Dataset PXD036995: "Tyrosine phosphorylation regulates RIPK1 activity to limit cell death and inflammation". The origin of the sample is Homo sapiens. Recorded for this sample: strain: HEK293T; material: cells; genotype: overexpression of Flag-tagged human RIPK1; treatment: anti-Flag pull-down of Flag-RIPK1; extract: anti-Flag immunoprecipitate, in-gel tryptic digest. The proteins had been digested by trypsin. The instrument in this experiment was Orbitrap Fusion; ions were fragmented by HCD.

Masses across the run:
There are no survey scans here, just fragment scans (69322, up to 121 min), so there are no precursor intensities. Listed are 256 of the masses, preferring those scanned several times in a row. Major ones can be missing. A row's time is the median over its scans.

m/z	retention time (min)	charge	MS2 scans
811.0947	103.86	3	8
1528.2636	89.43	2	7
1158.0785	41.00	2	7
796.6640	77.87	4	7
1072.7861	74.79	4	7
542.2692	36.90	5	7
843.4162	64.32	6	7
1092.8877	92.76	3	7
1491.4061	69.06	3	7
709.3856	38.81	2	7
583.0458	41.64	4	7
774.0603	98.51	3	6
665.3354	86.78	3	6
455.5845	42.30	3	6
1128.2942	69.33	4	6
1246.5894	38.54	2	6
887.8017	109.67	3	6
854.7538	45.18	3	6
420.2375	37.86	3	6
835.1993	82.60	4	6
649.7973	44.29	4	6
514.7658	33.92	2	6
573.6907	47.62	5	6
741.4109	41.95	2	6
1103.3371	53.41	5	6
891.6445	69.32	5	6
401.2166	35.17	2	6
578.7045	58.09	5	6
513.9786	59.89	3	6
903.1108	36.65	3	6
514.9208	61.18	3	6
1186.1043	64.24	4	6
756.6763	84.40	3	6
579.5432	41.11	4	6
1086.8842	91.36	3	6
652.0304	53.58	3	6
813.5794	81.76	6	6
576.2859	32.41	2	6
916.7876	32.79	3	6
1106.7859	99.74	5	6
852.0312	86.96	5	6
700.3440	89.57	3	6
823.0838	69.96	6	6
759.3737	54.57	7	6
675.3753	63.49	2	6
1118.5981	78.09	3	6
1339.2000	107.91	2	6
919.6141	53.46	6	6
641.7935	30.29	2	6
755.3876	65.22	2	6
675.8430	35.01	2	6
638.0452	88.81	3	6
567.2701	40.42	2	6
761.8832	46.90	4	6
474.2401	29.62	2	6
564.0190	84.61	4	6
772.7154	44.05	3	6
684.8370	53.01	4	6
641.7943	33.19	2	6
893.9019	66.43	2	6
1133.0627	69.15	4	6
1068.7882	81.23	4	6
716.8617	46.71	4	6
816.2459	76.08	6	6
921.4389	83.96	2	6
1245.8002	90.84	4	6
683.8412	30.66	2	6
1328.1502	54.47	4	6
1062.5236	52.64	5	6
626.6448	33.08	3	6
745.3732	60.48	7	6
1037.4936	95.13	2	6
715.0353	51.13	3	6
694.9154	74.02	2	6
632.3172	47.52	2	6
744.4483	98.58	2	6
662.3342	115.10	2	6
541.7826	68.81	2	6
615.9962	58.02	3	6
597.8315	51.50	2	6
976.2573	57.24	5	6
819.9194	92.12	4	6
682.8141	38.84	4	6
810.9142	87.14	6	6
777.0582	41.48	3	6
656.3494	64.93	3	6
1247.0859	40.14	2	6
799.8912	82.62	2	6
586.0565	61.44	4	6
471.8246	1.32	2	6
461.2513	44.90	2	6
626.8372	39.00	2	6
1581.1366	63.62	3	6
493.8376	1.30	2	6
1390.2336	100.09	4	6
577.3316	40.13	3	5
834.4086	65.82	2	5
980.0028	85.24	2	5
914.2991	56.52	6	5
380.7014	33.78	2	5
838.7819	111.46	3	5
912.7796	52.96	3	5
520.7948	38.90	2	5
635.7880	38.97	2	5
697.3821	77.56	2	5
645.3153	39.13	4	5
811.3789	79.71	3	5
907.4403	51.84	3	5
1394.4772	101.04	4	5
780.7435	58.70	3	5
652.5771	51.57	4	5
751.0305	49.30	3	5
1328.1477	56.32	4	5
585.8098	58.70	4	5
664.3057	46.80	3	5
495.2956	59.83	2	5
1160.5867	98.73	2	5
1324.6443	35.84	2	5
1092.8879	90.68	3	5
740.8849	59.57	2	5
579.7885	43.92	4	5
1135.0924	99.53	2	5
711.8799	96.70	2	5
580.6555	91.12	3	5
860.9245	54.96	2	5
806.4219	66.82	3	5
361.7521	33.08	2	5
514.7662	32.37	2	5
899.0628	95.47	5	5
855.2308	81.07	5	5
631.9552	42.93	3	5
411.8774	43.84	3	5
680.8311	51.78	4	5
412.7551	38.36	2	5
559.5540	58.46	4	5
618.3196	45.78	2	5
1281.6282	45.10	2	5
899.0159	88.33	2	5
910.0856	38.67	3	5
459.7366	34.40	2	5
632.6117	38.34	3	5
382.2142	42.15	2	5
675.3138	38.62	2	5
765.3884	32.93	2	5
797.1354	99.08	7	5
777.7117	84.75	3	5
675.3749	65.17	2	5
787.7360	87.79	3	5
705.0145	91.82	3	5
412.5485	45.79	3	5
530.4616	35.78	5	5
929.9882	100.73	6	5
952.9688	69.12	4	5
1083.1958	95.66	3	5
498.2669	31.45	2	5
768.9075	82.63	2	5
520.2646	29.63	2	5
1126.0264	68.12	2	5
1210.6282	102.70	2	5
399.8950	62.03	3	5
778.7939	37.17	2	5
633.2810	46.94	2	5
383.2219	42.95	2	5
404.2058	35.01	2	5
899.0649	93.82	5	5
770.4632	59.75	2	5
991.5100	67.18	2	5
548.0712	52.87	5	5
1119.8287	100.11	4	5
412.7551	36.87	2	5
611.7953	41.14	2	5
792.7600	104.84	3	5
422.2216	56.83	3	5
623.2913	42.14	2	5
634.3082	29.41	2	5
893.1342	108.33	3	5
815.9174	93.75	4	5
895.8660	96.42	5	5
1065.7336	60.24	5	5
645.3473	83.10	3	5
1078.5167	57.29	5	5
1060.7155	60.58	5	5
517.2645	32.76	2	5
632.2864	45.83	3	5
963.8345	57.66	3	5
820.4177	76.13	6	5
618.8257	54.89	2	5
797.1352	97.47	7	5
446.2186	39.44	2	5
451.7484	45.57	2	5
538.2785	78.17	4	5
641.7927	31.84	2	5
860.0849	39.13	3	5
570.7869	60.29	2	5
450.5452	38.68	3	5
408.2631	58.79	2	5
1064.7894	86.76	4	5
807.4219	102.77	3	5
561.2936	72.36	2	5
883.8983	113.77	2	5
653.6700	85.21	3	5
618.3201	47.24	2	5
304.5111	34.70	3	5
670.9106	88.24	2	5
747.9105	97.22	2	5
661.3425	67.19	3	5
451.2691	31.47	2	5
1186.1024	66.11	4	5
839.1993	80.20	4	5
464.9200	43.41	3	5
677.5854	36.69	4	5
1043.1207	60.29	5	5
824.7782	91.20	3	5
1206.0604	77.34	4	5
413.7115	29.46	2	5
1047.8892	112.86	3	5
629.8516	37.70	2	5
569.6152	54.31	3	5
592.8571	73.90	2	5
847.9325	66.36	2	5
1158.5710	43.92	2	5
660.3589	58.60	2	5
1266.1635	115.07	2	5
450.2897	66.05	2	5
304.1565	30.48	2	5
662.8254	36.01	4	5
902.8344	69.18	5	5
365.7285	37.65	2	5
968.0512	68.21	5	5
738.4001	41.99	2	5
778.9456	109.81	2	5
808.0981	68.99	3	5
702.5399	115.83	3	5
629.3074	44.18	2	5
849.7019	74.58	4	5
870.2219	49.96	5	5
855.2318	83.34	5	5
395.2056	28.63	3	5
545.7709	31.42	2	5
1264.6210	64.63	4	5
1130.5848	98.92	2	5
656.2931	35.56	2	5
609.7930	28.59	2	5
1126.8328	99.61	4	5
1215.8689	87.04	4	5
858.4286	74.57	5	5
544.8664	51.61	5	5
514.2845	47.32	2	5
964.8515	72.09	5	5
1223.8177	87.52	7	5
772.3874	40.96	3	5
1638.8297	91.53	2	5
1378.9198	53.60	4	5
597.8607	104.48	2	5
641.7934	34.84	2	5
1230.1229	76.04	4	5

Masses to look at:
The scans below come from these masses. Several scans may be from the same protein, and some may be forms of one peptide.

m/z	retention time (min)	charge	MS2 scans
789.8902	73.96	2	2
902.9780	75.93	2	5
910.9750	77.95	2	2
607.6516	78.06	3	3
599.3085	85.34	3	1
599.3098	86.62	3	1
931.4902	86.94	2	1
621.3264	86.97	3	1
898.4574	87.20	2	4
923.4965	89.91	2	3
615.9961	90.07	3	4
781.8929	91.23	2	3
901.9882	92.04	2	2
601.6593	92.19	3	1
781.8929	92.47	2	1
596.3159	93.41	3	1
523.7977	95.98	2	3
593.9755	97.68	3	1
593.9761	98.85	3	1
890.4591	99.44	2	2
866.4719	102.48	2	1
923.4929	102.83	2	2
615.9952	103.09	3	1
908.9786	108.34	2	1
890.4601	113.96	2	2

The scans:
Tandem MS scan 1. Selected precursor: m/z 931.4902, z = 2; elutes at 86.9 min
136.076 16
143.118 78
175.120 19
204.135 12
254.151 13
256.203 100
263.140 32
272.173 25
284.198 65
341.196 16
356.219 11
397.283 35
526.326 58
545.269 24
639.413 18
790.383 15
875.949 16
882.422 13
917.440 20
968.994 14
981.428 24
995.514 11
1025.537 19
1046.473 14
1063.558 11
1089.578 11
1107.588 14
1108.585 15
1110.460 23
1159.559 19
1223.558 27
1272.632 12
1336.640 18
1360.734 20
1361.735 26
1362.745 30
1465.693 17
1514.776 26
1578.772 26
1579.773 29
Best hit: [+57.0215]-IILEIIEGM[+15.9949]C[+57.0215]YLHGK (confidence 70%); else anything else (confidence 30%)
Source protein: Receptor-interacting serine/threonine-protein kinase 1 (RIPK1, Q13546), if the peptide is right
Labelled peaks: 204.135 y2, 341.196 y3, 981.428 y8, 1110.460 y9, 1223.558 y10, 1336.640 y11, 1465.693 y12, 1578.772 y13, 284.198 b2, 397.283 b3, 526.326 b4, 639.413 b5, 1046.473 y9-CH4SO, 1159.559 y10-CH4SO, 1514.776 y13-CH4SO, 143.118 a1, 256.203 a2, 356.219 int. ILE, 136.076 imm. Y, 1579.773 y13 13C

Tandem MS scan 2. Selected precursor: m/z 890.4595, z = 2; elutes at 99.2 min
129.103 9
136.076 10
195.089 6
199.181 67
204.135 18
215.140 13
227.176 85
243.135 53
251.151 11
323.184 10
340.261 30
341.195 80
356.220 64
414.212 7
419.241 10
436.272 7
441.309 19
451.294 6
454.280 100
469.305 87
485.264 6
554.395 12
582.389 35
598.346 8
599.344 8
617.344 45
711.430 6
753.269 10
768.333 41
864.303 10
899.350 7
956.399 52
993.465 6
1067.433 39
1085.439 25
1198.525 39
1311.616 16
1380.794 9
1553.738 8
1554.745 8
Best hit: IILEIIEGMC[+47.9847]YLHGK (confidence 90%)
Source protein: Receptor-interacting serine/threonine-protein kinase 1 (RIPK1, Q13546)
Labelled peaks: 204.135 y2, 341.195 y3, 454.280 y4, 617.344 y5, 768.333 y6, 956.399 y8, 1085.439 y9, 1198.525 y10, 1311.616 y11, 1553.738 y13, 227.176 b2, 340.261 b3, 469.305 b4, 582.389 b5, 129.103 y1-H2O, 323.184 y3-H2O, 436.272 y4-H2O, 1067.433 y9-H2O, 451.294 b4-H2O, 199.181 a2, 441.309 a4, 554.395 a5, 195.089 int. HG, 215.140 int. LE-CO, 243.135 int. LE, 251.151 int. LH, 356.220 int. ILE, 485.264 int. EIIE, 136.076 imm. Y, 1554.745 y13 13C

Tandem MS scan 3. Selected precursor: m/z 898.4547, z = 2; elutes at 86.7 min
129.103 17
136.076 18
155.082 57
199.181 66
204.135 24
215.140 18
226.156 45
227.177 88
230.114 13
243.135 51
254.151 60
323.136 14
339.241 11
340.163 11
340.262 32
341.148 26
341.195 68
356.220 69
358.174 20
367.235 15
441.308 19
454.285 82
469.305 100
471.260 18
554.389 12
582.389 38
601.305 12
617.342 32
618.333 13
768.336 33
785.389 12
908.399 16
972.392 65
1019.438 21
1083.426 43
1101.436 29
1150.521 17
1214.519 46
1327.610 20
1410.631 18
Relative to scan 2, this peptide measures about 15.99 Da heavier. Recurring here: scan 2's b3, b4, b5, y2, y3, y4, y5 and y6. Moved by the same mass: scan 2's y8 to 972.392, y9 to 1101.436, y10 to 1214.519, y11 to 1327.610.
Best hit: IILEIIEGM[+15.9949]C[+47.9847]YLHGK (confidence 90%)
Source protein: Receptor-interacting serine/threonine-protein kinase 1 (RIPK1, Q13546)
Labelled peaks: 204.135 y2, 341.195 y3, 454.285 y4, 617.342 y5, 768.336 y6, 972.392 y8, 1101.436 y9, 1214.519 y10, 1327.610 y11, 227.177 b2, 340.262 b3, 469.305 b4, 582.389 b5, 129.103 y1-H2O, 908.399 y8-CH4SO, 1083.426 y9-H2O, 1150.521 y10-CH4SO, 199.181 a2, 441.308 a4, 215.140 int. LE-CO, 243.135 int. LE, 356.220 int. ILE, 136.076 imm. Y

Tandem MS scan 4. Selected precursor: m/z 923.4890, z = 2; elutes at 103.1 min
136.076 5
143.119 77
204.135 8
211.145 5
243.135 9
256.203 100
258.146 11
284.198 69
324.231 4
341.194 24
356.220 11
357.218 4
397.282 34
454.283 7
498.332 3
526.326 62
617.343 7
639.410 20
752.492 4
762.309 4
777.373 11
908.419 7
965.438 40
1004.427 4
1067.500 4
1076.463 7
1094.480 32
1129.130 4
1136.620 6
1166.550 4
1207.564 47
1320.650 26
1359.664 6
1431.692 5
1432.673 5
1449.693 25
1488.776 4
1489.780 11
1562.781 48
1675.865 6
Against scan 2, the neutral mass is about 66.06 Da heavier. Recurring here: that scan's y2, y3, y4 and y5.
Best hit: [+57.0215]-IILEIIEGMC[+57.0215]YLHGK (confidence 90%)
Source protein: Receptor-interacting serine/threonine-protein kinase 1 (RIPK1, Q13546)
Labelled peaks: 204.135 y2, 341.194 y3, 454.283 y4, 617.343 y5, 777.373 y6, 908.419 y7, 965.438 y8, 1094.480 y9, 1207.564 y10, 1320.650 y11, 1449.693 y12, 1562.781 y13, 1675.865 y14, 284.198 b2, 397.282 b3, 526.326 b4, 639.410 b5, 752.492 b6, 1076.463 y9-H2O, 1431.692 y12-H2O, 1432.673 y12-NH3, 143.119 a1, 256.203 a2, 498.332 a4, 243.135 int. LE, 356.220 int. ILE, 136.076 imm. Y

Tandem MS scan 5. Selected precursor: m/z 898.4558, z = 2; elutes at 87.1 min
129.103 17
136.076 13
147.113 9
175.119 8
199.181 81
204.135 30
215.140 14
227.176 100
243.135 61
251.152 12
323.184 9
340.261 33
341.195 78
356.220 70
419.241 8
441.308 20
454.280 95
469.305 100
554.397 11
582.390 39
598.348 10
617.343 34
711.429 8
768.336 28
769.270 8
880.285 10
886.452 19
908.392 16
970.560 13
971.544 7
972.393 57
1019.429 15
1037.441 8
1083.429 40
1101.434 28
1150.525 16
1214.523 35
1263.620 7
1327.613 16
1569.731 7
The same precursor as scan 3 and at about the same time. Shared peaks include that scan's y3, y4, y5, y6, y8, y9, y10 and y11.
Best hit: IILEIIEGM[+15.9949]C[+47.9847]YLHGK (confidence 90%)
Source protein: Receptor-interacting serine/threonine-protein kinase 1 (RIPK1, Q13546)
Labelled peaks: 147.113 y1, 204.135 y2, 341.195 y3, 454.280 y4, 617.343 y5, 768.336 y6, 972.393 y8, 1101.434 y9, 1214.523 y10, 1327.613 y11, 1569.731 y13, 227.176 b2, 340.261 b3, 469.305 b4, 582.390 b5, 129.103 y1-H2O, 323.184 y3-H2O, 908.392 y8-CH4SO, 1037.441 y9-CH4SO, 1083.429 y9-H2O, 1150.525 y10-CH4SO, 199.181 a2, 441.308 a4, 554.397 a5, 215.140 int. LE-CO, 243.135 int. LE, 251.152 int. LH, 356.220 int. ILE, 136.076 imm. Y

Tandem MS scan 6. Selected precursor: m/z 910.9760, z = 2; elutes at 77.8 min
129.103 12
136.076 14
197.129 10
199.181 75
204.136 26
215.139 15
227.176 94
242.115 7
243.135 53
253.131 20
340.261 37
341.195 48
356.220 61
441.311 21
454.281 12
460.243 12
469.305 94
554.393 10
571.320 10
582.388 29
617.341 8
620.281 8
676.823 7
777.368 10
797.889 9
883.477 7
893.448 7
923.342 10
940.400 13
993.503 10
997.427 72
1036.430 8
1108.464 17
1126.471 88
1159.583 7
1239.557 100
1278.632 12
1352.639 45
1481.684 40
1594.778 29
Compared with scan 4, this peptide measures about 25.03 Da lighter. Shared peaks include scan 4's y2, y3, y4, y5 and y6. Shifted by that mass: that scan's y8 to 940.400 (y7 here).
Best hit: IILEIIEGM[+31.9898]C[+57.0215]YLHGK (confidence 90%)
Source protein: Receptor-interacting serine/threonine-protein kinase 1 (RIPK1, Q13546)
Labelled peaks: 204.136 y2, 341.195 y3, 454.281 y4, 617.341 y5, 777.368 y6, 940.400 y7, 997.427 y8, 1126.471 y9, 1239.557 y10, 620.281 y10 2+, 1352.639 y11, 676.823 y11 2+, 1481.684 y12, 1594.778 y13, 797.889 y13 2+, 227.176 b2, 340.261 b3, 469.305 b4, 582.388 b5, 129.103 y1-H2O, 1108.464 y9-H2O, 199.181 a2, 441.311 a4, 554.393 a5, 215.139 int. LE-CO, 243.135 int. LE, 356.220 int. ILE, 136.076 imm. Y

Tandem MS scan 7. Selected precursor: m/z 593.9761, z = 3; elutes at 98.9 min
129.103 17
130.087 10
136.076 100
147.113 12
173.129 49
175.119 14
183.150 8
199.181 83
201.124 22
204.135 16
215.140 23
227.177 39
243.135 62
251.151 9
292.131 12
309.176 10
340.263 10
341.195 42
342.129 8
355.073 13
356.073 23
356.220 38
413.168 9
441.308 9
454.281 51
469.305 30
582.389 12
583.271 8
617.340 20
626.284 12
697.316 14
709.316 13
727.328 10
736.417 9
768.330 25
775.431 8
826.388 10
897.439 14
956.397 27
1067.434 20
Same neutral mass as scan 2, at another charge and at about the same time. Recurring here: that scan's b4, b5, y2, y3, y4, y5, y6 and y8.
Best hit: IILEIIEGMC[+47.9847]YLHGK (confidence 90%)
Source protein: Receptor-interacting serine/threonine-protein kinase 1 (RIPK1, Q13546)
Labelled peaks: 147.113 y1, 204.135 y2, 341.195 y3, 454.281 y4, 617.340 y5, 309.176 y5 2+, 768.330 y6, 956.397 y8, 227.177 b2, 340.263 b3, 469.305 b4, 582.389 b5, 129.103 y1-H2O, 130.087 y1-NH3, 1067.434 y9-H2O, 199.181 a2, 441.308 a4, 215.140 int. LE-CO, 243.135 int. LE, 251.151 int. LH, 356.220 int. ILE, 136.076 imm. Y

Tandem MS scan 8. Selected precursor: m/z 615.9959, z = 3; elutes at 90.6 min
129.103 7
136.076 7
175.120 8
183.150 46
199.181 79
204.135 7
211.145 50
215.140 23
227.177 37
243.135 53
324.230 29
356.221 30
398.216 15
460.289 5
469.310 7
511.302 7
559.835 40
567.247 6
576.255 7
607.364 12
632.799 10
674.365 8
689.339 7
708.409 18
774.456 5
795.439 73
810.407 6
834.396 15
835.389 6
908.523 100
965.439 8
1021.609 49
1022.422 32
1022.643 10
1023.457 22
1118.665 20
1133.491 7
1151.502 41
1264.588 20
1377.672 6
Compared with scan 6, the neutral mass is about 25.03 Da heavier. Shared peaks include that scan's b2, b4 and y2. Shifted by that mass, divided by the ion's charge: scan 6's y7 to 965.439, y9 to 1151.502, y10 to 1264.588, y10 2+ to 632.799, y11 to 1377.672.
Best hit: IILEIIEGMC[+57.0215]YLH[+57.0215]GK (confidence 70%); else anything else (confidence 30%)
Source protein: Receptor-interacting serine/threonine-protein kinase 1 (RIPK1, Q13546), if the peptide is right
Labelled peaks: 204.135 y2, 398.216 y3, 511.302 y4, 674.365 y5, 834.396 y6, 965.439 y7, 1151.502 y9, 576.255 y9 2+, 1264.588 y10, 632.799 y10 2+, 1377.672 y11, 689.339 y11 2+, 810.407 y13 2+, 227.177 b2, 469.310 b4, 129.103 y1-H2O, 1133.491 y9-H2O, 567.247 y9-H2O 2+, 199.181 a2, 356.221 int. ILE, 136.076 imm. Y

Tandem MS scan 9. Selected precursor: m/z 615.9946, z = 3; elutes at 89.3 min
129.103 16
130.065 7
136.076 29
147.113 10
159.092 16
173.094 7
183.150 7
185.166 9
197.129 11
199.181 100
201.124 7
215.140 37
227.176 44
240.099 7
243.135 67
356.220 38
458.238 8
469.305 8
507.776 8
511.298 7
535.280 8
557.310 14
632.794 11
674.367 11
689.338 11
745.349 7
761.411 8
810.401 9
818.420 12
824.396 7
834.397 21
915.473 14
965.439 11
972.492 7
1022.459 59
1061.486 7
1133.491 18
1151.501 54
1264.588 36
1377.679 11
Compared with scan 6, this peptide measures about 25.02 Da heavier. Recurring here: that scan's b2 and b4. Moved by the same mass, divided by the ion's charge: scan 6's y7 to 965.439, y8 to 1022.459, y9 to 1151.501, y10 to 1264.588, y10 2+ to 632.794.
Best hit: IILEIIEGMC[+57.0215]YLH[+57.0215]GK (confidence 70%); else anything else (confidence 30%)
Source protein: Receptor-interacting serine/threonine-protein kinase 1 (RIPK1, Q13546), if the peptide is right
Labelled peaks: 147.113 y1, 511.298 y4, 674.367 y5, 834.397 y6, 965.439 y7, 1022.459 y8, 1151.501 y9, 1264.588 y10, 632.794 y10 2+, 1377.679 y11, 689.338 y11 2+, 810.401 y13 2+, 227.176 b2, 469.305 b4, 129.103 y1-H2O, 1133.491 y9-H2O, 745.349 y12-NH3 2+, 199.181 a2, 215.140 int. LE-CO, 243.135 int. LE, 356.220 int. ILE, 136.076 imm. Y

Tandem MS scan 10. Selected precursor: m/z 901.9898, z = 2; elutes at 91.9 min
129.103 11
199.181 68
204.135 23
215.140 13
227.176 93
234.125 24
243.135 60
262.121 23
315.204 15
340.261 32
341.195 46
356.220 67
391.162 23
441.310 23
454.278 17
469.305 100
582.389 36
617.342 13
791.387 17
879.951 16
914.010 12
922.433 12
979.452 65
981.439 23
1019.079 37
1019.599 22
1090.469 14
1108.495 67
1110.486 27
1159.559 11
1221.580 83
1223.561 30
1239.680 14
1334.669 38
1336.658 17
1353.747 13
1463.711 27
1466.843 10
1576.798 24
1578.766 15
Against scan 4, the neutral mass is about 43.00 Da lighter. Shared peaks include scan 4's y2, y3, y4 and y5. Shifted by that mass: that scan's y8 to 922.433 (y7 here).
Best hit: IILEIIEGMC[+71.0371]YLHGK (confidence 90%)
Source protein: Receptor-interacting serine/threonine-protein kinase 1 (RIPK1, Q13546)
Labelled peaks: 204.135 y2, 341.195 y3, 454.278 y4, 617.342 y5, 791.387 y6, 922.433 y7, 979.452 y8, 1108.495 y9, 1221.580 y10, 1334.669 y11, 1463.711 y12, 1576.798 y13, 227.176 b2, 340.261 b3, 469.305 b4, 582.389 b5, 129.103 y1-H2O, 199.181 a2, 441.310 a4, 215.140 int. LE-CO, 243.135 int. LE, 356.220 int. ILE

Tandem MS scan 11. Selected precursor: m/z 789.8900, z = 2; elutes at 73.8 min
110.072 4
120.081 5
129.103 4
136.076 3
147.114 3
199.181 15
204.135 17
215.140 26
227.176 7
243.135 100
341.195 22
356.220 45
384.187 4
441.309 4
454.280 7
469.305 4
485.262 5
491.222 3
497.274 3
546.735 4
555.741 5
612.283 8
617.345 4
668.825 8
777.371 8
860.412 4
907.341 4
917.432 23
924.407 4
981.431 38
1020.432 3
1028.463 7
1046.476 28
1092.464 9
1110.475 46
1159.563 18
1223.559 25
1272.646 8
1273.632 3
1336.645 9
Relative to scan 3, this peptide measures about 217.13 Da lighter. The peaks in common include that scan's y2, y3, y4 and y5. Moved by the same mass: scan 3's y11 to 1110.475 (y9 here).
Best hit: LEIIEGM[+15.9949]C[+57.0215]YLHGK (confidence 99%)
Source protein: Receptor-interacting serine/threonine-protein kinase 1 (RIPK1, Q13546)
Labelled peaks: 147.114 y1, 204.135 y2, 341.195 y3, 454.280 y4, 617.345 y5, 777.371 y6, 924.407 y7, 981.431 y8, 491.222 y8 2+, 1110.475 y9, 555.741 y9 2+, 1223.559 y10, 612.283 y10 2+, 1336.645 y11, 668.825 y11 2+, 243.135 b2, 356.220 b3, 469.305 b4, 129.103 y1-H2O, 860.412 y7-CH4SO, 917.432 y8-CH4SO, 1046.476 y9-CH4SO, 1092.464 y9-H2O, 546.735 y9-H2O 2+, 1159.563 y10-CH4SO, 1272.646 y11-CH4SO, 215.140 a2, 441.309 a4, 199.181 int. II-CO, 227.176 int. II, 485.262 int. EIIE, 110.072 imm. H, 136.076 imm. Y

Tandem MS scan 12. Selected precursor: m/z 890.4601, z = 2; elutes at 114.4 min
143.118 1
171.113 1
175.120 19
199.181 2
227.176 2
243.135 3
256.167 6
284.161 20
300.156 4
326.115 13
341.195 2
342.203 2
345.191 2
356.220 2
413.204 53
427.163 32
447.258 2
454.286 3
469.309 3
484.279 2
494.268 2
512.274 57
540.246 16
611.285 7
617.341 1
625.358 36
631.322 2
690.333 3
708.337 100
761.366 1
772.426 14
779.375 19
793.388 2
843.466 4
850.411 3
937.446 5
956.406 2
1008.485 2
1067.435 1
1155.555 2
Best hit: IILEIIEGMC[+47.9847]YLHGK (confidence 35%); else anything else (confidence 65%)
Source protein: Receptor-interacting serine/threonine-protein kinase 1 (RIPK1, Q13546), if the peptide is right
Labelled peaks: 341.195 y3, 454.286 y4, 617.341 y5, 956.406 y8, 227.176 b2, 469.309 b4, 1067.435 y9-H2O, 199.181 a2

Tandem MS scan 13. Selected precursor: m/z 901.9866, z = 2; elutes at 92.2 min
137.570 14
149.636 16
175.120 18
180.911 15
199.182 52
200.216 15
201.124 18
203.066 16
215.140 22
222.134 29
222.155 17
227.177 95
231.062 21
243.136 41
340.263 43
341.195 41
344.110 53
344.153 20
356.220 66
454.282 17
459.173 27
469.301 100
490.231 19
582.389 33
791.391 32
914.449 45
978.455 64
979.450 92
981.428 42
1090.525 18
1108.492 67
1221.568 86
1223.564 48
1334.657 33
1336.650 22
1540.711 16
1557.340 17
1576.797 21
Same precursor as scan 10 and at about the same time. The peaks in common include scan 10's y3, y4, y6, y8, y9, y10, y11 and y13.
Best hit: IILEIIEGMC[+71.0371]YLHGK (confidence 75%); else anything else (confidence 25%)
Source protein: Receptor-interacting serine/threonine-protein kinase 1 (RIPK1, Q13546), if the peptide is right
Labelled peaks: 341.195 y3, 454.282 y4, 791.391 y6, 979.450 y8, 490.231 y8 2+, 1108.492 y9, 1221.568 y10, 1334.657 y11, 1576.797 y13, 227.177 b2, 340.263 b3, 469.301 b4, 582.389 b5, 199.182 a2, 215.140 int. LE-CO, 243.136 int. LE, 356.220 int. ILE

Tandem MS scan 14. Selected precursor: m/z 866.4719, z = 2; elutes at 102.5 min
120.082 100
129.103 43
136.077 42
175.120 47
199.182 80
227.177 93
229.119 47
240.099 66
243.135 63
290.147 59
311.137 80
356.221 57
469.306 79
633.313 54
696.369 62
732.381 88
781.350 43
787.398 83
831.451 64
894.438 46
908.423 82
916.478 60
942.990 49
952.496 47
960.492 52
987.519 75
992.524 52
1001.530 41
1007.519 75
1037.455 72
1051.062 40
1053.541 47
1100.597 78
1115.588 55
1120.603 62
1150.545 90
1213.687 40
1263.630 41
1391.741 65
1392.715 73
Relative to scan 2, this peptide measures about 47.98 Da lighter. Shared peaks include scan 2's b2 and b4. Moved by the same mass: scan 2's y8 to 908.423, y9 to 1037.455, y10 to 1150.545, y11 to 1263.630.
Best hit: IILEIIEGMCYLHGK (confidence 98%)
Source protein: Receptor-interacting serine/threonine-protein kinase 1 (RIPK1, Q13546)
Labelled peaks: 908.423 y8, 1037.455 y9, 1150.545 y10, 1263.630 y11, 227.177 b2, 469.306 b4, 1115.588 b10, 1391.741 b12, 129.103 y1-H2O, 199.182 a2, 356.221 int. ILE, 136.077 imm. Y

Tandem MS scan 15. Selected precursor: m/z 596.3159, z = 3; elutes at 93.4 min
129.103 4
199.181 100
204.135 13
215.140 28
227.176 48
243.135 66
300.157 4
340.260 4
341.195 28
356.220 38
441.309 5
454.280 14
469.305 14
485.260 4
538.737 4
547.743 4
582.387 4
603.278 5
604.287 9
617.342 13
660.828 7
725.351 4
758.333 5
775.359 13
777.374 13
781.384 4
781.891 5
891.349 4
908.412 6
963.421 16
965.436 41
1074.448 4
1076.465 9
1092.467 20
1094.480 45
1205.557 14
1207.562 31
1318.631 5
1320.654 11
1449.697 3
Best hit: IILEIIE[-18.0106]GM[+15.9949]C[+57.0215]YLHGK (confidence 50%); else anything else (confidence 50%)
Source protein: Receptor-interacting serine/threonine-protein kinase 1 (RIPK1, Q13546), if the peptide is right
Labelled peaks: 204.135 y2, 341.195 y3, 454.280 y4, 617.342 y5, 777.374 y6, 1092.467 y9, 1205.557 y10, 603.278 y10 2+, 1318.631 y11, 227.176 b2, 340.260 b3, 469.305 b4, 582.387 b5, 129.103 y1-H2O, 1074.448 y9-H2O, 199.181 a2, 441.309 a4, 215.140 int. LE-CO, 243.135 int. LE, 356.220 int. ILE

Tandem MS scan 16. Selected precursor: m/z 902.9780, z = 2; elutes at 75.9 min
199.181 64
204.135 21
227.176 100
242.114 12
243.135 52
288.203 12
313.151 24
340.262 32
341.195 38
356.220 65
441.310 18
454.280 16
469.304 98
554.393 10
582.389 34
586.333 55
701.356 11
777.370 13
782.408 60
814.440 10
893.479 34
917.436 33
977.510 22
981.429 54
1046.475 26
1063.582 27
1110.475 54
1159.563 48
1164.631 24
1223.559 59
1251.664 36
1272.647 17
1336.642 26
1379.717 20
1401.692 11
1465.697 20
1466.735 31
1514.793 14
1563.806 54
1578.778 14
Best hit: no confident match

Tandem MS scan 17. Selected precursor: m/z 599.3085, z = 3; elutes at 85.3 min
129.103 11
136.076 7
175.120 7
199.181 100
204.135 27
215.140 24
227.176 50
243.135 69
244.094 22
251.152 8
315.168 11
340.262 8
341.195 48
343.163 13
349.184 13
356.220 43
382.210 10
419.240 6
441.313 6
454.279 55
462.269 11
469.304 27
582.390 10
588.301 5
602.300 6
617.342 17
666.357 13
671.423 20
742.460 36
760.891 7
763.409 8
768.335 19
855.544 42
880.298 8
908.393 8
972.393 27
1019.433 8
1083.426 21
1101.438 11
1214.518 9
Same neutral mass as scan 5, at another charge, but 2 min earlier. The peaks in common include that scan's y2, y3, y4, y5, y6, y8, y9 and y10.
Best hit: IILEIIEGM[+15.9949]C[+47.9847]YLHGK (confidence 90%)
Source protein: Receptor-interacting serine/threonine-protein kinase 1 (RIPK1, Q13546)
Labelled peaks: 204.135 y2, 341.195 y3, 454.279 y4, 617.342 y5, 768.335 y6, 972.393 y8, 1101.438 y9, 1214.518 y10, 227.176 b2, 340.262 b3, 469.304 b4, 582.390 b5, 129.103 y1-H2O, 908.393 y8-CH4SO, 1083.426 y9-H2O, 199.181 a2, 215.140 int. LE-CO, 243.135 int. LE, 251.152 int. LH, 356.220 int. ILE, 136.076 imm. Y

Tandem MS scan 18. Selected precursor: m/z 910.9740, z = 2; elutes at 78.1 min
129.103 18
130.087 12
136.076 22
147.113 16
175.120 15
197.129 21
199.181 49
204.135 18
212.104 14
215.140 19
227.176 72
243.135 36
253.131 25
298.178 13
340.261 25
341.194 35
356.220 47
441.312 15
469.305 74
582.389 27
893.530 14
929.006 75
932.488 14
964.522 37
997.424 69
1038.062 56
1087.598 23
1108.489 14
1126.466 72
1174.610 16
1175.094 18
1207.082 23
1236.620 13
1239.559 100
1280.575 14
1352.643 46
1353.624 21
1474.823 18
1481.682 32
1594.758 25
The same precursor as scan 6 and at about the same time. Recurring here: scan 6's y2, y3, y8, y9, y10, y11, y12 and y13.
Best hit: IILEIIEGM[+31.9898]C[+57.0215]YLHGK (confidence 85%); else anything else (confidence 15%)
Source protein: Receptor-interacting serine/threonine-protein kinase 1 (RIPK1, Q13546)
Labelled peaks: 147.113 y1, 204.135 y2, 341.194 y3, 997.424 y8, 1126.466 y9, 1239.559 y10, 1352.643 y11, 1481.682 y12, 1594.758 y13, 227.176 b2, 340.261 b3, 469.305 b4, 582.389 b5, 129.103 y1-H2O, 130.087 y1-NH3, 199.181 a2, 441.312 a4, 215.140 int. LE-CO, 243.135 int. LE, 356.220 int. ILE, 136.076 imm. Y

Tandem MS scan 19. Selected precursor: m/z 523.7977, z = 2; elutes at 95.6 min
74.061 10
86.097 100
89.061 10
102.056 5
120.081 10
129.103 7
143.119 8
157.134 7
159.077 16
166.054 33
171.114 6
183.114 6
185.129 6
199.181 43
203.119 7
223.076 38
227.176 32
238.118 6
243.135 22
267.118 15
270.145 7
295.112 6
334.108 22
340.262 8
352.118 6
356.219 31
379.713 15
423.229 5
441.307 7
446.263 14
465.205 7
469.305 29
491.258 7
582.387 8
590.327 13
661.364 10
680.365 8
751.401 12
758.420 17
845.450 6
Against scan 14, the neutral mass is about 685.35 Da lighter. Recurring here: that scan's b2 and b4. Shifted by that mass: scan 14's y8 to 223.076 (y2 here), y10 to 465.205 (y4 here).
Best hit: IILEIIEGM[+15.9949] (confidence 99%)
Source protein: Receptor-interacting serine/threonine-protein kinase 1 (RIPK1, Q13546)
Labelled peaks: 166.054 y1, 223.076 y2, 352.118 y3, 465.205 y4, 227.176 b2, 340.262 b3, 469.305 b4, 582.387 b5, 159.077 y2-CH4SO, 334.108 y3-H2O, 199.181 a2, 441.307 a4, 243.135 int. LE, 356.219 int. ILE, 86.097 imm. L/I, 102.056 imm. E

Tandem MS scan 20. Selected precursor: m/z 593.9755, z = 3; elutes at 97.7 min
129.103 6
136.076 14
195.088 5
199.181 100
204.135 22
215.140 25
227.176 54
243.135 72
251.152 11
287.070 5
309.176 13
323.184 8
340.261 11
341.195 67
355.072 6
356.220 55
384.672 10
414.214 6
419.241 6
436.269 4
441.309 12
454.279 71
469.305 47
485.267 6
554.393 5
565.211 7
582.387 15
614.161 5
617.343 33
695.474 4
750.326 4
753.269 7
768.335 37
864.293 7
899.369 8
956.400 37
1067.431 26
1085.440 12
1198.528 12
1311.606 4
Same neutral mass as scan 2, in a different charge state. Recurring here: scan 2's y3, y4, y5, y6, y8, y9, y10 and y11.
Best hit: IILEIIEGMC[+47.9847]YLHGK (confidence 90%)
Source protein: Receptor-interacting serine/threonine-protein kinase 1 (RIPK1, Q13546)
Labelled peaks: 204.135 y2, 341.195 y3, 454.279 y4, 617.343 y5, 309.176 y5 2+, 768.335 y6, 384.672 y6 2+, 899.369 y7, 956.400 y8, 1085.440 y9, 1198.528 y10, 1311.606 y11, 227.176 b2, 340.261 b3, 469.305 b4, 582.387 b5, 695.474 b6, 129.103 y1-H2O, 323.184 y3-H2O, 436.269 y4-H2O, 1067.431 y9-H2O, 199.181 a2, 441.309 a4, 554.393 a5, 195.088 int. HG, 215.140 int. LE-CO, 243.135 int. LE, 251.152 int. LH, 356.220 int. ILE, 414.214 int. YLH, 565.211 int. C[+47.9847]YLH, 136.076 imm. Y

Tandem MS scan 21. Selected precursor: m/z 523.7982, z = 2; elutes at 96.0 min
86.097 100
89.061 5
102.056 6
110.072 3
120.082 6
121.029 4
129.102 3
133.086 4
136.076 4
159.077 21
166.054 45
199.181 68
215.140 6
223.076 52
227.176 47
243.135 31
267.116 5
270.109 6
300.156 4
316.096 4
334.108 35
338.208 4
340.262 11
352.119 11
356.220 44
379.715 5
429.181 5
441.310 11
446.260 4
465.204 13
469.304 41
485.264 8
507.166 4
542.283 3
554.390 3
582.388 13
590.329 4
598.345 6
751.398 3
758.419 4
Same precursor as scan 19 and at about the same time. The peaks in common include that scan's b2, b3, b4, b5, y1, y2, y3 and y4.
Best hit: IILEIIEGM[+15.9949] (confidence 99%)
Source protein: Receptor-interacting serine/threonine-protein kinase 1 (RIPK1, Q13546)
Labelled peaks: 166.054 y1, 223.076 y2, 352.119 y3, 465.204 y4, 227.176 b2, 340.262 b3, 469.304 b4, 582.388 b5, 159.077 y2-CH4SO, 334.108 y3-H2O, 199.181 a2, 441.310 a4, 554.390 a5, 215.140 int. LE-CO, 243.135 int. LE, 300.156 int. IEG, 338.208 int. ILE-H2O, 356.220 int. ILE, 485.264 int. EIIE, 86.097 imm. L/I, 102.056 imm. E

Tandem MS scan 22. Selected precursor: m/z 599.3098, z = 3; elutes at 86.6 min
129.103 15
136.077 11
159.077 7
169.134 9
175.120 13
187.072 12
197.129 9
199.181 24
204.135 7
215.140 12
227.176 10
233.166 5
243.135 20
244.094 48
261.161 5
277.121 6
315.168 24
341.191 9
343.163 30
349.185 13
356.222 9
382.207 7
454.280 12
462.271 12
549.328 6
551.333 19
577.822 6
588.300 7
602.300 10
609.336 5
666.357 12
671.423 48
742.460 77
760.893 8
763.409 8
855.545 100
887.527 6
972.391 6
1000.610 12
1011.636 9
Best hit: IILEIIEGM[+15.9949]C[+47.9847]YLHGK (confidence 40%); else anything else (confidence 60%)
Source protein: Receptor-interacting serine/threonine-protein kinase 1 (RIPK1, Q13546), if the peptide is right
Labelled peaks: 204.135 y2, 341.191 y3, 454.280 y4, 972.391 y8, 227.176 b2, 129.103 y1-H2O, 199.181 a2, 136.077 imm. Y

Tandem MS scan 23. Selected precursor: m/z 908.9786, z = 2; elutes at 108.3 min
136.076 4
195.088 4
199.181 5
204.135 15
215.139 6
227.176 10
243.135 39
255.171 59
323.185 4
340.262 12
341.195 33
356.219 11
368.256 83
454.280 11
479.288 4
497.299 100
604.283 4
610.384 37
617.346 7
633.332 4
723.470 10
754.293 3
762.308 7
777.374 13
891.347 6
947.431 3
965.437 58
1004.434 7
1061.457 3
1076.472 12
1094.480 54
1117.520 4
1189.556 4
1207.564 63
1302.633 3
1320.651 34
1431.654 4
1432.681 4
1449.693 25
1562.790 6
Relative to scan 4, the neutral mass is about 29.02 Da lighter. Shared peaks include that scan's y5, y6, y8, y9, y10, y11, y12 and y13. Shifted by that mass: that scan's b2 to 255.171, b3 to 368.256, b4 to 497.299, b5 to 610.384, b6 to 723.470.
Best hit: [+27.9949]-IILEIIEGMC[+57.0215]YLHGK (confidence 90%)
Source protein: Receptor-interacting serine/threonine-protein kinase 1 (RIPK1, Q13546)
Labelled peaks: 204.135 y2, 341.195 y3, 454.280 y4, 617.346 y5, 777.374 y6, 965.437 y8, 1094.480 y9, 1207.564 y10, 604.283 y10 2+, 1320.651 y11, 1449.693 y12, 1562.790 y13, 255.171 b2, 368.256 b3, 497.299 b4, 610.384 b5, 723.470 b6, 323.185 y3-H2O, 1076.472 y9-H2O, 1189.556 y10-H2O, 1302.633 y11-H2O, 479.288 b4-H2O, 227.176 a2, 340.262 a3, 195.088 int. HG, 215.139 int. LE-CO, 243.135 int. LE, 356.219 int. ILE, 136.076 imm. Y

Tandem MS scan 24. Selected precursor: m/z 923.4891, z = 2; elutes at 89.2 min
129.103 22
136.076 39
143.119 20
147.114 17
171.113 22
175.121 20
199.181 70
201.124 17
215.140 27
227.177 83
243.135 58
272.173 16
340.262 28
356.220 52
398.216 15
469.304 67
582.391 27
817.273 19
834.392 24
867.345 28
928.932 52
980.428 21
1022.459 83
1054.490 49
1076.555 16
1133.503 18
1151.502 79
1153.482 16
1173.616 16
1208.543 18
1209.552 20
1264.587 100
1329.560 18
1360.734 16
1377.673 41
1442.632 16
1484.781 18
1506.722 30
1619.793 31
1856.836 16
Compared with scan 14, this peptide measures about 114.03 Da heavier. Shared peaks include that scan's b2 and b4. Shifted by that mass: that scan's y8 to 1022.459, y9 to 1151.502, y10 to 1264.587, y11 to 1377.673.
Best hit: IILEIIEGMC[+57.0215]YLH[+57.0215]GK (confidence 75%); else anything else (confidence 25%)
Source protein: Receptor-interacting serine/threonine-protein kinase 1 (RIPK1, Q13546), if the peptide is right
Labelled peaks: 147.114 y1, 398.216 y3, 834.392 y6, 1022.459 y8, 1151.502 y9, 1264.587 y10, 1377.673 y11, 1506.722 y12, 1619.793 y13, 227.177 b2, 340.262 b3, 469.304 b4, 582.391 b5, 129.103 y1-H2O, 199.181 a2, 215.140 int. LE-CO, 243.135 int. LE, 356.220 int. ILE, 136.076 imm. Y

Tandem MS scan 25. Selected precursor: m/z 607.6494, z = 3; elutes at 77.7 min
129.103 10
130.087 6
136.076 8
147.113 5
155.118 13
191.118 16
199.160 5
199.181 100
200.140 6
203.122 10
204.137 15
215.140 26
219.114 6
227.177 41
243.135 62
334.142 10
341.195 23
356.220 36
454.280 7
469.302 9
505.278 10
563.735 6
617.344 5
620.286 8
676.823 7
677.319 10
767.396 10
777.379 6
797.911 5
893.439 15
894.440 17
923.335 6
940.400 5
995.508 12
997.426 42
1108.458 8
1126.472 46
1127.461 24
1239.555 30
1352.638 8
Same neutral mass as scan 18, in a different charge state and at about the same time. Recurring here: scan 18's b4, y1, y2, y3, y8, y9, y10 and y11.
Best hit: IILEIIEGM[+31.9898]C[+57.0215]YLHGK (confidence 90%)
Source protein: Receptor-interacting serine/threonine-protein kinase 1 (RIPK1, Q13546)
Labelled peaks: 147.113 y1, 204.137 y2, 341.195 y3, 454.280 y4, 617.344 y5, 777.379 y6, 940.400 y7, 997.426 y8, 1126.472 y9, 563.735 y9 2+, 1239.555 y10, 620.286 y10 2+, 1352.638 y11, 676.823 y11 2+, 227.177 b2, 469.302 b4, 129.103 y1-H2O, 130.087 y1-NH3, 1108.458 y9-H2O, 199.181 a2, 215.140 int. LE-CO, 243.135 int. LE, 356.220 int. ILE, 136.076 imm. Y, 677.319 y11 2+ 13C

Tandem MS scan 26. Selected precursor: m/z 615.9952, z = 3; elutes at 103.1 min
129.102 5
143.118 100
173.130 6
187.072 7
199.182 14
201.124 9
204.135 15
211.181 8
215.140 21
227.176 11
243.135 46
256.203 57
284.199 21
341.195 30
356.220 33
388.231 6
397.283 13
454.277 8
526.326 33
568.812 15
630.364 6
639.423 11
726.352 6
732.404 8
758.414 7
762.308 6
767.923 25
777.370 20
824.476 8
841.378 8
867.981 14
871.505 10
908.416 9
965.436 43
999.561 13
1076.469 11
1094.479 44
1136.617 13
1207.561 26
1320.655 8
The same neutral mass as scan 4, in a different charge state and at about the same time. Recurring here: scan 4's y3, y4, y6, y7, y8, y9, y10 and y11.
Best hit: [+57.0215]-IILEIIEGMC[+57.0215]YLHGK (confidence 70%); else anything else (confidence 30%)
Source protein: Receptor-interacting serine/threonine-protein kinase 1 (RIPK1, Q13546), if the peptide is right
Labelled peaks: 204.135 y2, 341.195 y3, 454.277 y4, 777.370 y6, 908.416 y7, 965.436 y8, 1094.479 y9, 1207.561 y10, 1320.655 y11, 284.199 b2, 397.283 b3, 526.326 b4, 129.102 y1-H2O, 1076.469 y9-H2O, 143.118 a1, 256.203 a2, 187.072 int. EG, 199.182 int. IL-CO, 215.140 int. LE-CO, 227.176 int. IL, 243.135 int. LE, 356.220 int. ILE

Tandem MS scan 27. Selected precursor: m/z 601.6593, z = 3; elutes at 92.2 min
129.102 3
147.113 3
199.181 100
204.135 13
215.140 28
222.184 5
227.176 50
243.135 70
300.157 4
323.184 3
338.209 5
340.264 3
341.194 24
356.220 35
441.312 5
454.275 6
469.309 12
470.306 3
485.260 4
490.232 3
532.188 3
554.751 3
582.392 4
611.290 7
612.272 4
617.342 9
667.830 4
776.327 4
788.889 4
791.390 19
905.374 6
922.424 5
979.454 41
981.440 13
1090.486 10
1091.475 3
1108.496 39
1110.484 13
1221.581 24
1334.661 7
The same neutral mass as scan 10, in a different charge state and at about the same time. Recurring here: scan 10's y4, y5, y6, y7, y8, y9, y10 and y11.
Best hit: IILEIIEGMC[+71.0371]YLHGK (confidence 90%)
Source protein: Receptor-interacting serine/threonine-protein kinase 1 (RIPK1, Q13546)
Labelled peaks: 147.113 y1, 204.135 y2, 341.194 y3, 454.275 y4, 617.342 y5, 791.390 y6, 922.424 y7, 979.454 y8, 490.232 y8 2+, 1108.496 y9, 554.751 y9 2+, 1221.581 y10, 611.290 y10 2+, 1334.661 y11, 667.830 y11 2+, 788.889 y13 2+, 227.176 b2, 340.264 b3, 469.309 b4, 582.392 b5, 129.102 y1-H2O, 323.184 y3-H2O, 1090.486 y9-H2O, 1091.475 y9-NH3, 199.181 a2, 441.312 a4, 215.140 int. LE-CO, 243.135 int. LE, 300.157 int. IEG, 338.209 int. ILE-H2O, 356.220 int. ILE, 485.260 int. EIIE

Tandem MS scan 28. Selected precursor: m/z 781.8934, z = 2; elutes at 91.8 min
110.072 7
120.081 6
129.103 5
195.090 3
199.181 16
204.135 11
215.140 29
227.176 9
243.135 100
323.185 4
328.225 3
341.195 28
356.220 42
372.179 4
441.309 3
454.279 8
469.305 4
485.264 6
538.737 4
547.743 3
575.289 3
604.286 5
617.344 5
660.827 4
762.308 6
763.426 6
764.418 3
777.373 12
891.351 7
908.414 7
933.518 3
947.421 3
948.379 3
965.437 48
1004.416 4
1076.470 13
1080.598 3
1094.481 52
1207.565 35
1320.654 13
Against scan 11, the neutral mass is about 15.99 Da lighter. Shared peaks include that scan's b2, b3, b4, y2, y3, y4, y5 and y6. Moved by the same mass, divided by the ion's charge: that scan's y7 to 908.414, y8 to 965.437, y9 to 1094.481, y9 2+ to 547.743, y10 to 1207.565.
Best hit: LEIIEGMC[+57.0215]YLHGK (confidence 99%)
Source protein: Receptor-interacting serine/threonine-protein kinase 1 (RIPK1, Q13546)
Labelled peaks: 204.135 y2, 341.195 y3, 454.279 y4, 617.344 y5, 777.373 y6, 908.414 y7, 965.437 y8, 1094.481 y9, 547.743 y9 2+, 1207.565 y10, 604.286 y10 2+, 1320.654 y11, 660.827 y11 2+, 243.135 b2, 356.220 b3, 469.305 b4, 129.103 y1-H2O, 323.185 y3-H2O, 1076.470 y9-H2O, 538.737 y9-H2O 2+, 215.140 a2, 328.225 a3, 441.309 a4, 195.090 int. HG, 199.181 int. II-CO, 227.176 int. II, 485.264 int. EIIE, 110.072 imm. H

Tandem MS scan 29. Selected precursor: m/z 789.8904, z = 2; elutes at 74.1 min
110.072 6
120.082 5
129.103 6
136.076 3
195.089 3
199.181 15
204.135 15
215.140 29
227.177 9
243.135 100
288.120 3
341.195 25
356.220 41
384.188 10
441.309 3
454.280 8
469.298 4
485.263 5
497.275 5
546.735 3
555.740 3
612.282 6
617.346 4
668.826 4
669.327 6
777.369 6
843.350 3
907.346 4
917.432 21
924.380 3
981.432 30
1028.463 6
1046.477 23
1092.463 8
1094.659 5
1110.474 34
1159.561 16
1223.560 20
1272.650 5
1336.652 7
Same precursor as scan 11 and at about the same time. Shared peaks include that scan's y6, y8, y9, y9 2+, y10, y10 2+, y11 and y11 2+.
Best hit: LEIIEGM[+15.9949]C[+57.0215]YLHGK (confidence 99%)
Source protein: Receptor-interacting serine/threonine-protein kinase 1 (RIPK1, Q13546)
Labelled peaks: 204.135 y2, 341.195 y3, 454.280 y4, 617.346 y5, 777.369 y6, 981.432 y8, 1110.474 y9, 555.740 y9 2+, 1223.560 y10, 612.282 y10 2+, 1336.652 y11, 668.826 y11 2+, 243.135 b2, 356.220 b3, 129.103 y1-H2O, 917.432 y8-CH4SO, 1046.477 y9-CH4SO, 1092.463 y9-H2O, 546.735 y9-H2O 2+, 1159.561 y10-CH4SO, 1272.650 y11-CH4SO, 215.140 a2, 195.089 int. HG, 199.181 int. II-CO, 227.177 int. II, 485.263 int. EIIE, 110.072 imm. H, 136.076 imm. Y, 669.327 y11 2+ 13C

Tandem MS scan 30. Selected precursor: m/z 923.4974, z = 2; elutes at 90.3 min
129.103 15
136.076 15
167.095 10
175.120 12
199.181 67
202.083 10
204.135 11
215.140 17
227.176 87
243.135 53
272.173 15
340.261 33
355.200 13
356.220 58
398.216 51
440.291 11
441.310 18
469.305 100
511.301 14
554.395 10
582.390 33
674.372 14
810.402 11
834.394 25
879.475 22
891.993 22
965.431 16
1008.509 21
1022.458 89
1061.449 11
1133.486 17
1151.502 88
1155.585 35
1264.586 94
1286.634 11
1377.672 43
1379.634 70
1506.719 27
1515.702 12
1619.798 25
Best hit: IILEIIEGMC[+57.0215]YLH[+57.0215]GK (confidence 40%); else anything else (confidence 60%)
Source protein: Receptor-interacting serine/threonine-protein kinase 1 (RIPK1, Q13546), if the peptide is right
Labelled peaks: 204.135 y2, 398.216 y3, 511.301 y4, 834.394 y6, 965.431 y7, 1022.458 y8, 1151.502 y9, 1264.586 y10, 1377.672 y11, 1506.719 y12, 1619.798 y13, 810.402 y13 2+, 227.176 b2, 340.261 b3, 469.305 b4, 582.390 b5, 129.103 y1-H2O, 1133.486 y9-H2O, 199.181 a2, 441.310 a4, 554.395 a5, 215.140 int. LE-CO, 243.135 int. LE, 356.220 int. ILE, 136.076 imm. Y

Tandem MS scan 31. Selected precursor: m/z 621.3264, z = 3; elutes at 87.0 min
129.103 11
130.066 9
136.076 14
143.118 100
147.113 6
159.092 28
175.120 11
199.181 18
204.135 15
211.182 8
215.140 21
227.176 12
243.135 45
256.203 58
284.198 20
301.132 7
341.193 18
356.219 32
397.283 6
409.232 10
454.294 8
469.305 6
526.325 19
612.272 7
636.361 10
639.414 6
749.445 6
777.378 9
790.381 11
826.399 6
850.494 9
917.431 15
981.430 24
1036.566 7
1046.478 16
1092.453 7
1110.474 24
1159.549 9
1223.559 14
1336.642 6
Relative to scan 4, the neutral mass is about 15.99 Da heavier. Shared peaks include that scan's b2, b3, b4, b5, y2, y3 and y6. Shifted by that mass: that scan's y8 to 981.430, y9 to 1110.474, y10 to 1223.559, y11 to 1336.642.
Best hit: [+57.0215]-IILEIIEGM[+15.9949]C[+57.0215]YLHGK (confidence 70%); else anything else (confidence 30%)
Source protein: Receptor-interacting serine/threonine-protein kinase 1 (RIPK1, Q13546), if the peptide is right
Labelled peaks: 147.113 y1, 204.135 y2, 341.193 y3, 777.378 y6, 981.430 y8, 1110.474 y9, 1223.559 y10, 1336.642 y11, 284.198 b2, 397.283 b3, 526.325 b4, 639.414 b5, 129.103 y1-H2O, 917.431 y8-CH4SO, 1046.478 y9-CH4SO, 143.118 a1, 256.203 a2, 199.181 int. IL-CO, 215.140 int. LE-CO, 227.176 int. IL, 243.135 int. LE, 356.219 int. ILE, 469.305 int. ILEI, 136.076 imm. Y

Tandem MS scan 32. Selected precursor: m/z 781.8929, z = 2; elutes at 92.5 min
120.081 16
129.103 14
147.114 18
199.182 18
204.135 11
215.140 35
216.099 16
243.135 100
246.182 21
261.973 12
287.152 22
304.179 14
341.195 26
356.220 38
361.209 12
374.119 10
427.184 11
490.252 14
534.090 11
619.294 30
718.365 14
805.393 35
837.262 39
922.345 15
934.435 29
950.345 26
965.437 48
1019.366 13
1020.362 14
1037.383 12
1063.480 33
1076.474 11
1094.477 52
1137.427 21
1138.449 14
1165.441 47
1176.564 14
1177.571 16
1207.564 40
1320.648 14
Same precursor as scan 28. Recurring here: scan 28's b2, b3, y2, y3, y8, y9, y10 and y11.
Best hit: LEIIEGMC[+57.0215]YLHGK (confidence 99%)
Source protein: Receptor-interacting serine/threonine-protein kinase 1 (RIPK1, Q13546)
Labelled peaks: 147.114 y1, 204.135 y2, 341.195 y3, 965.437 y8, 1094.477 y9, 1207.564 y10, 1320.648 y11, 243.135 b2, 356.220 b3, 129.103 y1-H2O, 1076.474 y9-H2O, 215.140 a2

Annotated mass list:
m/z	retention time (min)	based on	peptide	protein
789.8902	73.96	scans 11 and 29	LEIIEGM[+15.9949]C[+57.0215]YLHGK	RIPK1
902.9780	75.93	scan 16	unknown	-
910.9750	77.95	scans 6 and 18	IILEIIEGM[+31.9898]C[+57.0215]YLHGK	RIPK1
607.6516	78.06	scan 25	IILEIIEGM[+31.9898]C[+57.0215]YLHGK	RIPK1
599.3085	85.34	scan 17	IILEIIEGM[+15.9949]C[+47.9847]YLHGK	RIPK1
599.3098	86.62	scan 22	IILEIIEGM[+15.9949]C[+47.9847]YLHGK (only a guess)	RIPK1, if the peptide is right
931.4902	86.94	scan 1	[+57.0215]-IILEIIEGM[+15.9949]C[+57.0215]YLHGK (uncertain)	RIPK1, if the peptide is right
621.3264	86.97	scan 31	[+57.0215]-IILEIIEGM[+15.9949]C[+57.0215]YLHGK (uncertain)	RIPK1, if the peptide is right
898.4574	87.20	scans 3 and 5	IILEIIEGM[+15.9949]C[+47.9847]YLHGK	RIPK1
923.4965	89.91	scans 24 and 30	IILEIIEGMC[+57.0215]YLH[+57.0215]GK (uncertain)	RIPK1, if the peptide is right
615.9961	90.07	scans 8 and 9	IILEIIEGMC[+57.0215]YLH[+57.0215]GK (uncertain)	RIPK1, if the peptide is right
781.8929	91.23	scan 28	LEIIEGMC[+57.0215]YLHGK	RIPK1
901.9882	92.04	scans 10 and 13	IILEIIEGMC[+71.0371]YLHGK	RIPK1
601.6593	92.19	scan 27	IILEIIEGMC[+71.0371]YLHGK	RIPK1
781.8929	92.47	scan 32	LEIIEGMC[+57.0215]YLHGK	RIPK1
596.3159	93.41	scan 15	IILEIIE[-18.0106]GM[+15.9949]C[+57.0215]YLHGK (only a guess)	RIPK1, if the peptide is right
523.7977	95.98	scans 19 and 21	IILEIIEGM[+15.9949]	RIPK1
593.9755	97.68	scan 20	IILEIIEGMC[+47.9847]YLHGK	RIPK1
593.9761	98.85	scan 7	IILEIIEGMC[+47.9847]YLHGK	RIPK1
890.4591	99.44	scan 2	IILEIIEGMC[+47.9847]YLHGK	RIPK1
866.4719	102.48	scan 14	IILEIIEGMCYLHGK	RIPK1
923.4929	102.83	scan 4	[+57.0215]-IILEIIEGMC[+57.0215]YLHGK	RIPK1
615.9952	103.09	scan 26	[+57.0215]-IILEIIEGMC[+57.0215]YLHGK (uncertain)	RIPK1, if the peptide is right
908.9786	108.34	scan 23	[+27.9949]-IILEIIEGMC[+57.0215]YLHGK	RIPK1
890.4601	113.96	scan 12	IILEIIEGMC[+47.9847]YLHGK (only a guess)	RIPK1, if the peptide is right

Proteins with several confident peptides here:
- Scans 2, 3, 4, 5, 6, 7, 10, 11, 14, 17, 18, 19, 20, 21, 23, 25, 27, 28, 29 and 32: 3 peptides of Receptor-interacting serine/threonine-protein kinase 1 (RIPK1, Q13546). These scans cover residues 118-132 of its 671 residues. Scans 1, 8, 9, 12, 13, 15, 22, 24, 26, 30 and 31 may belong here too.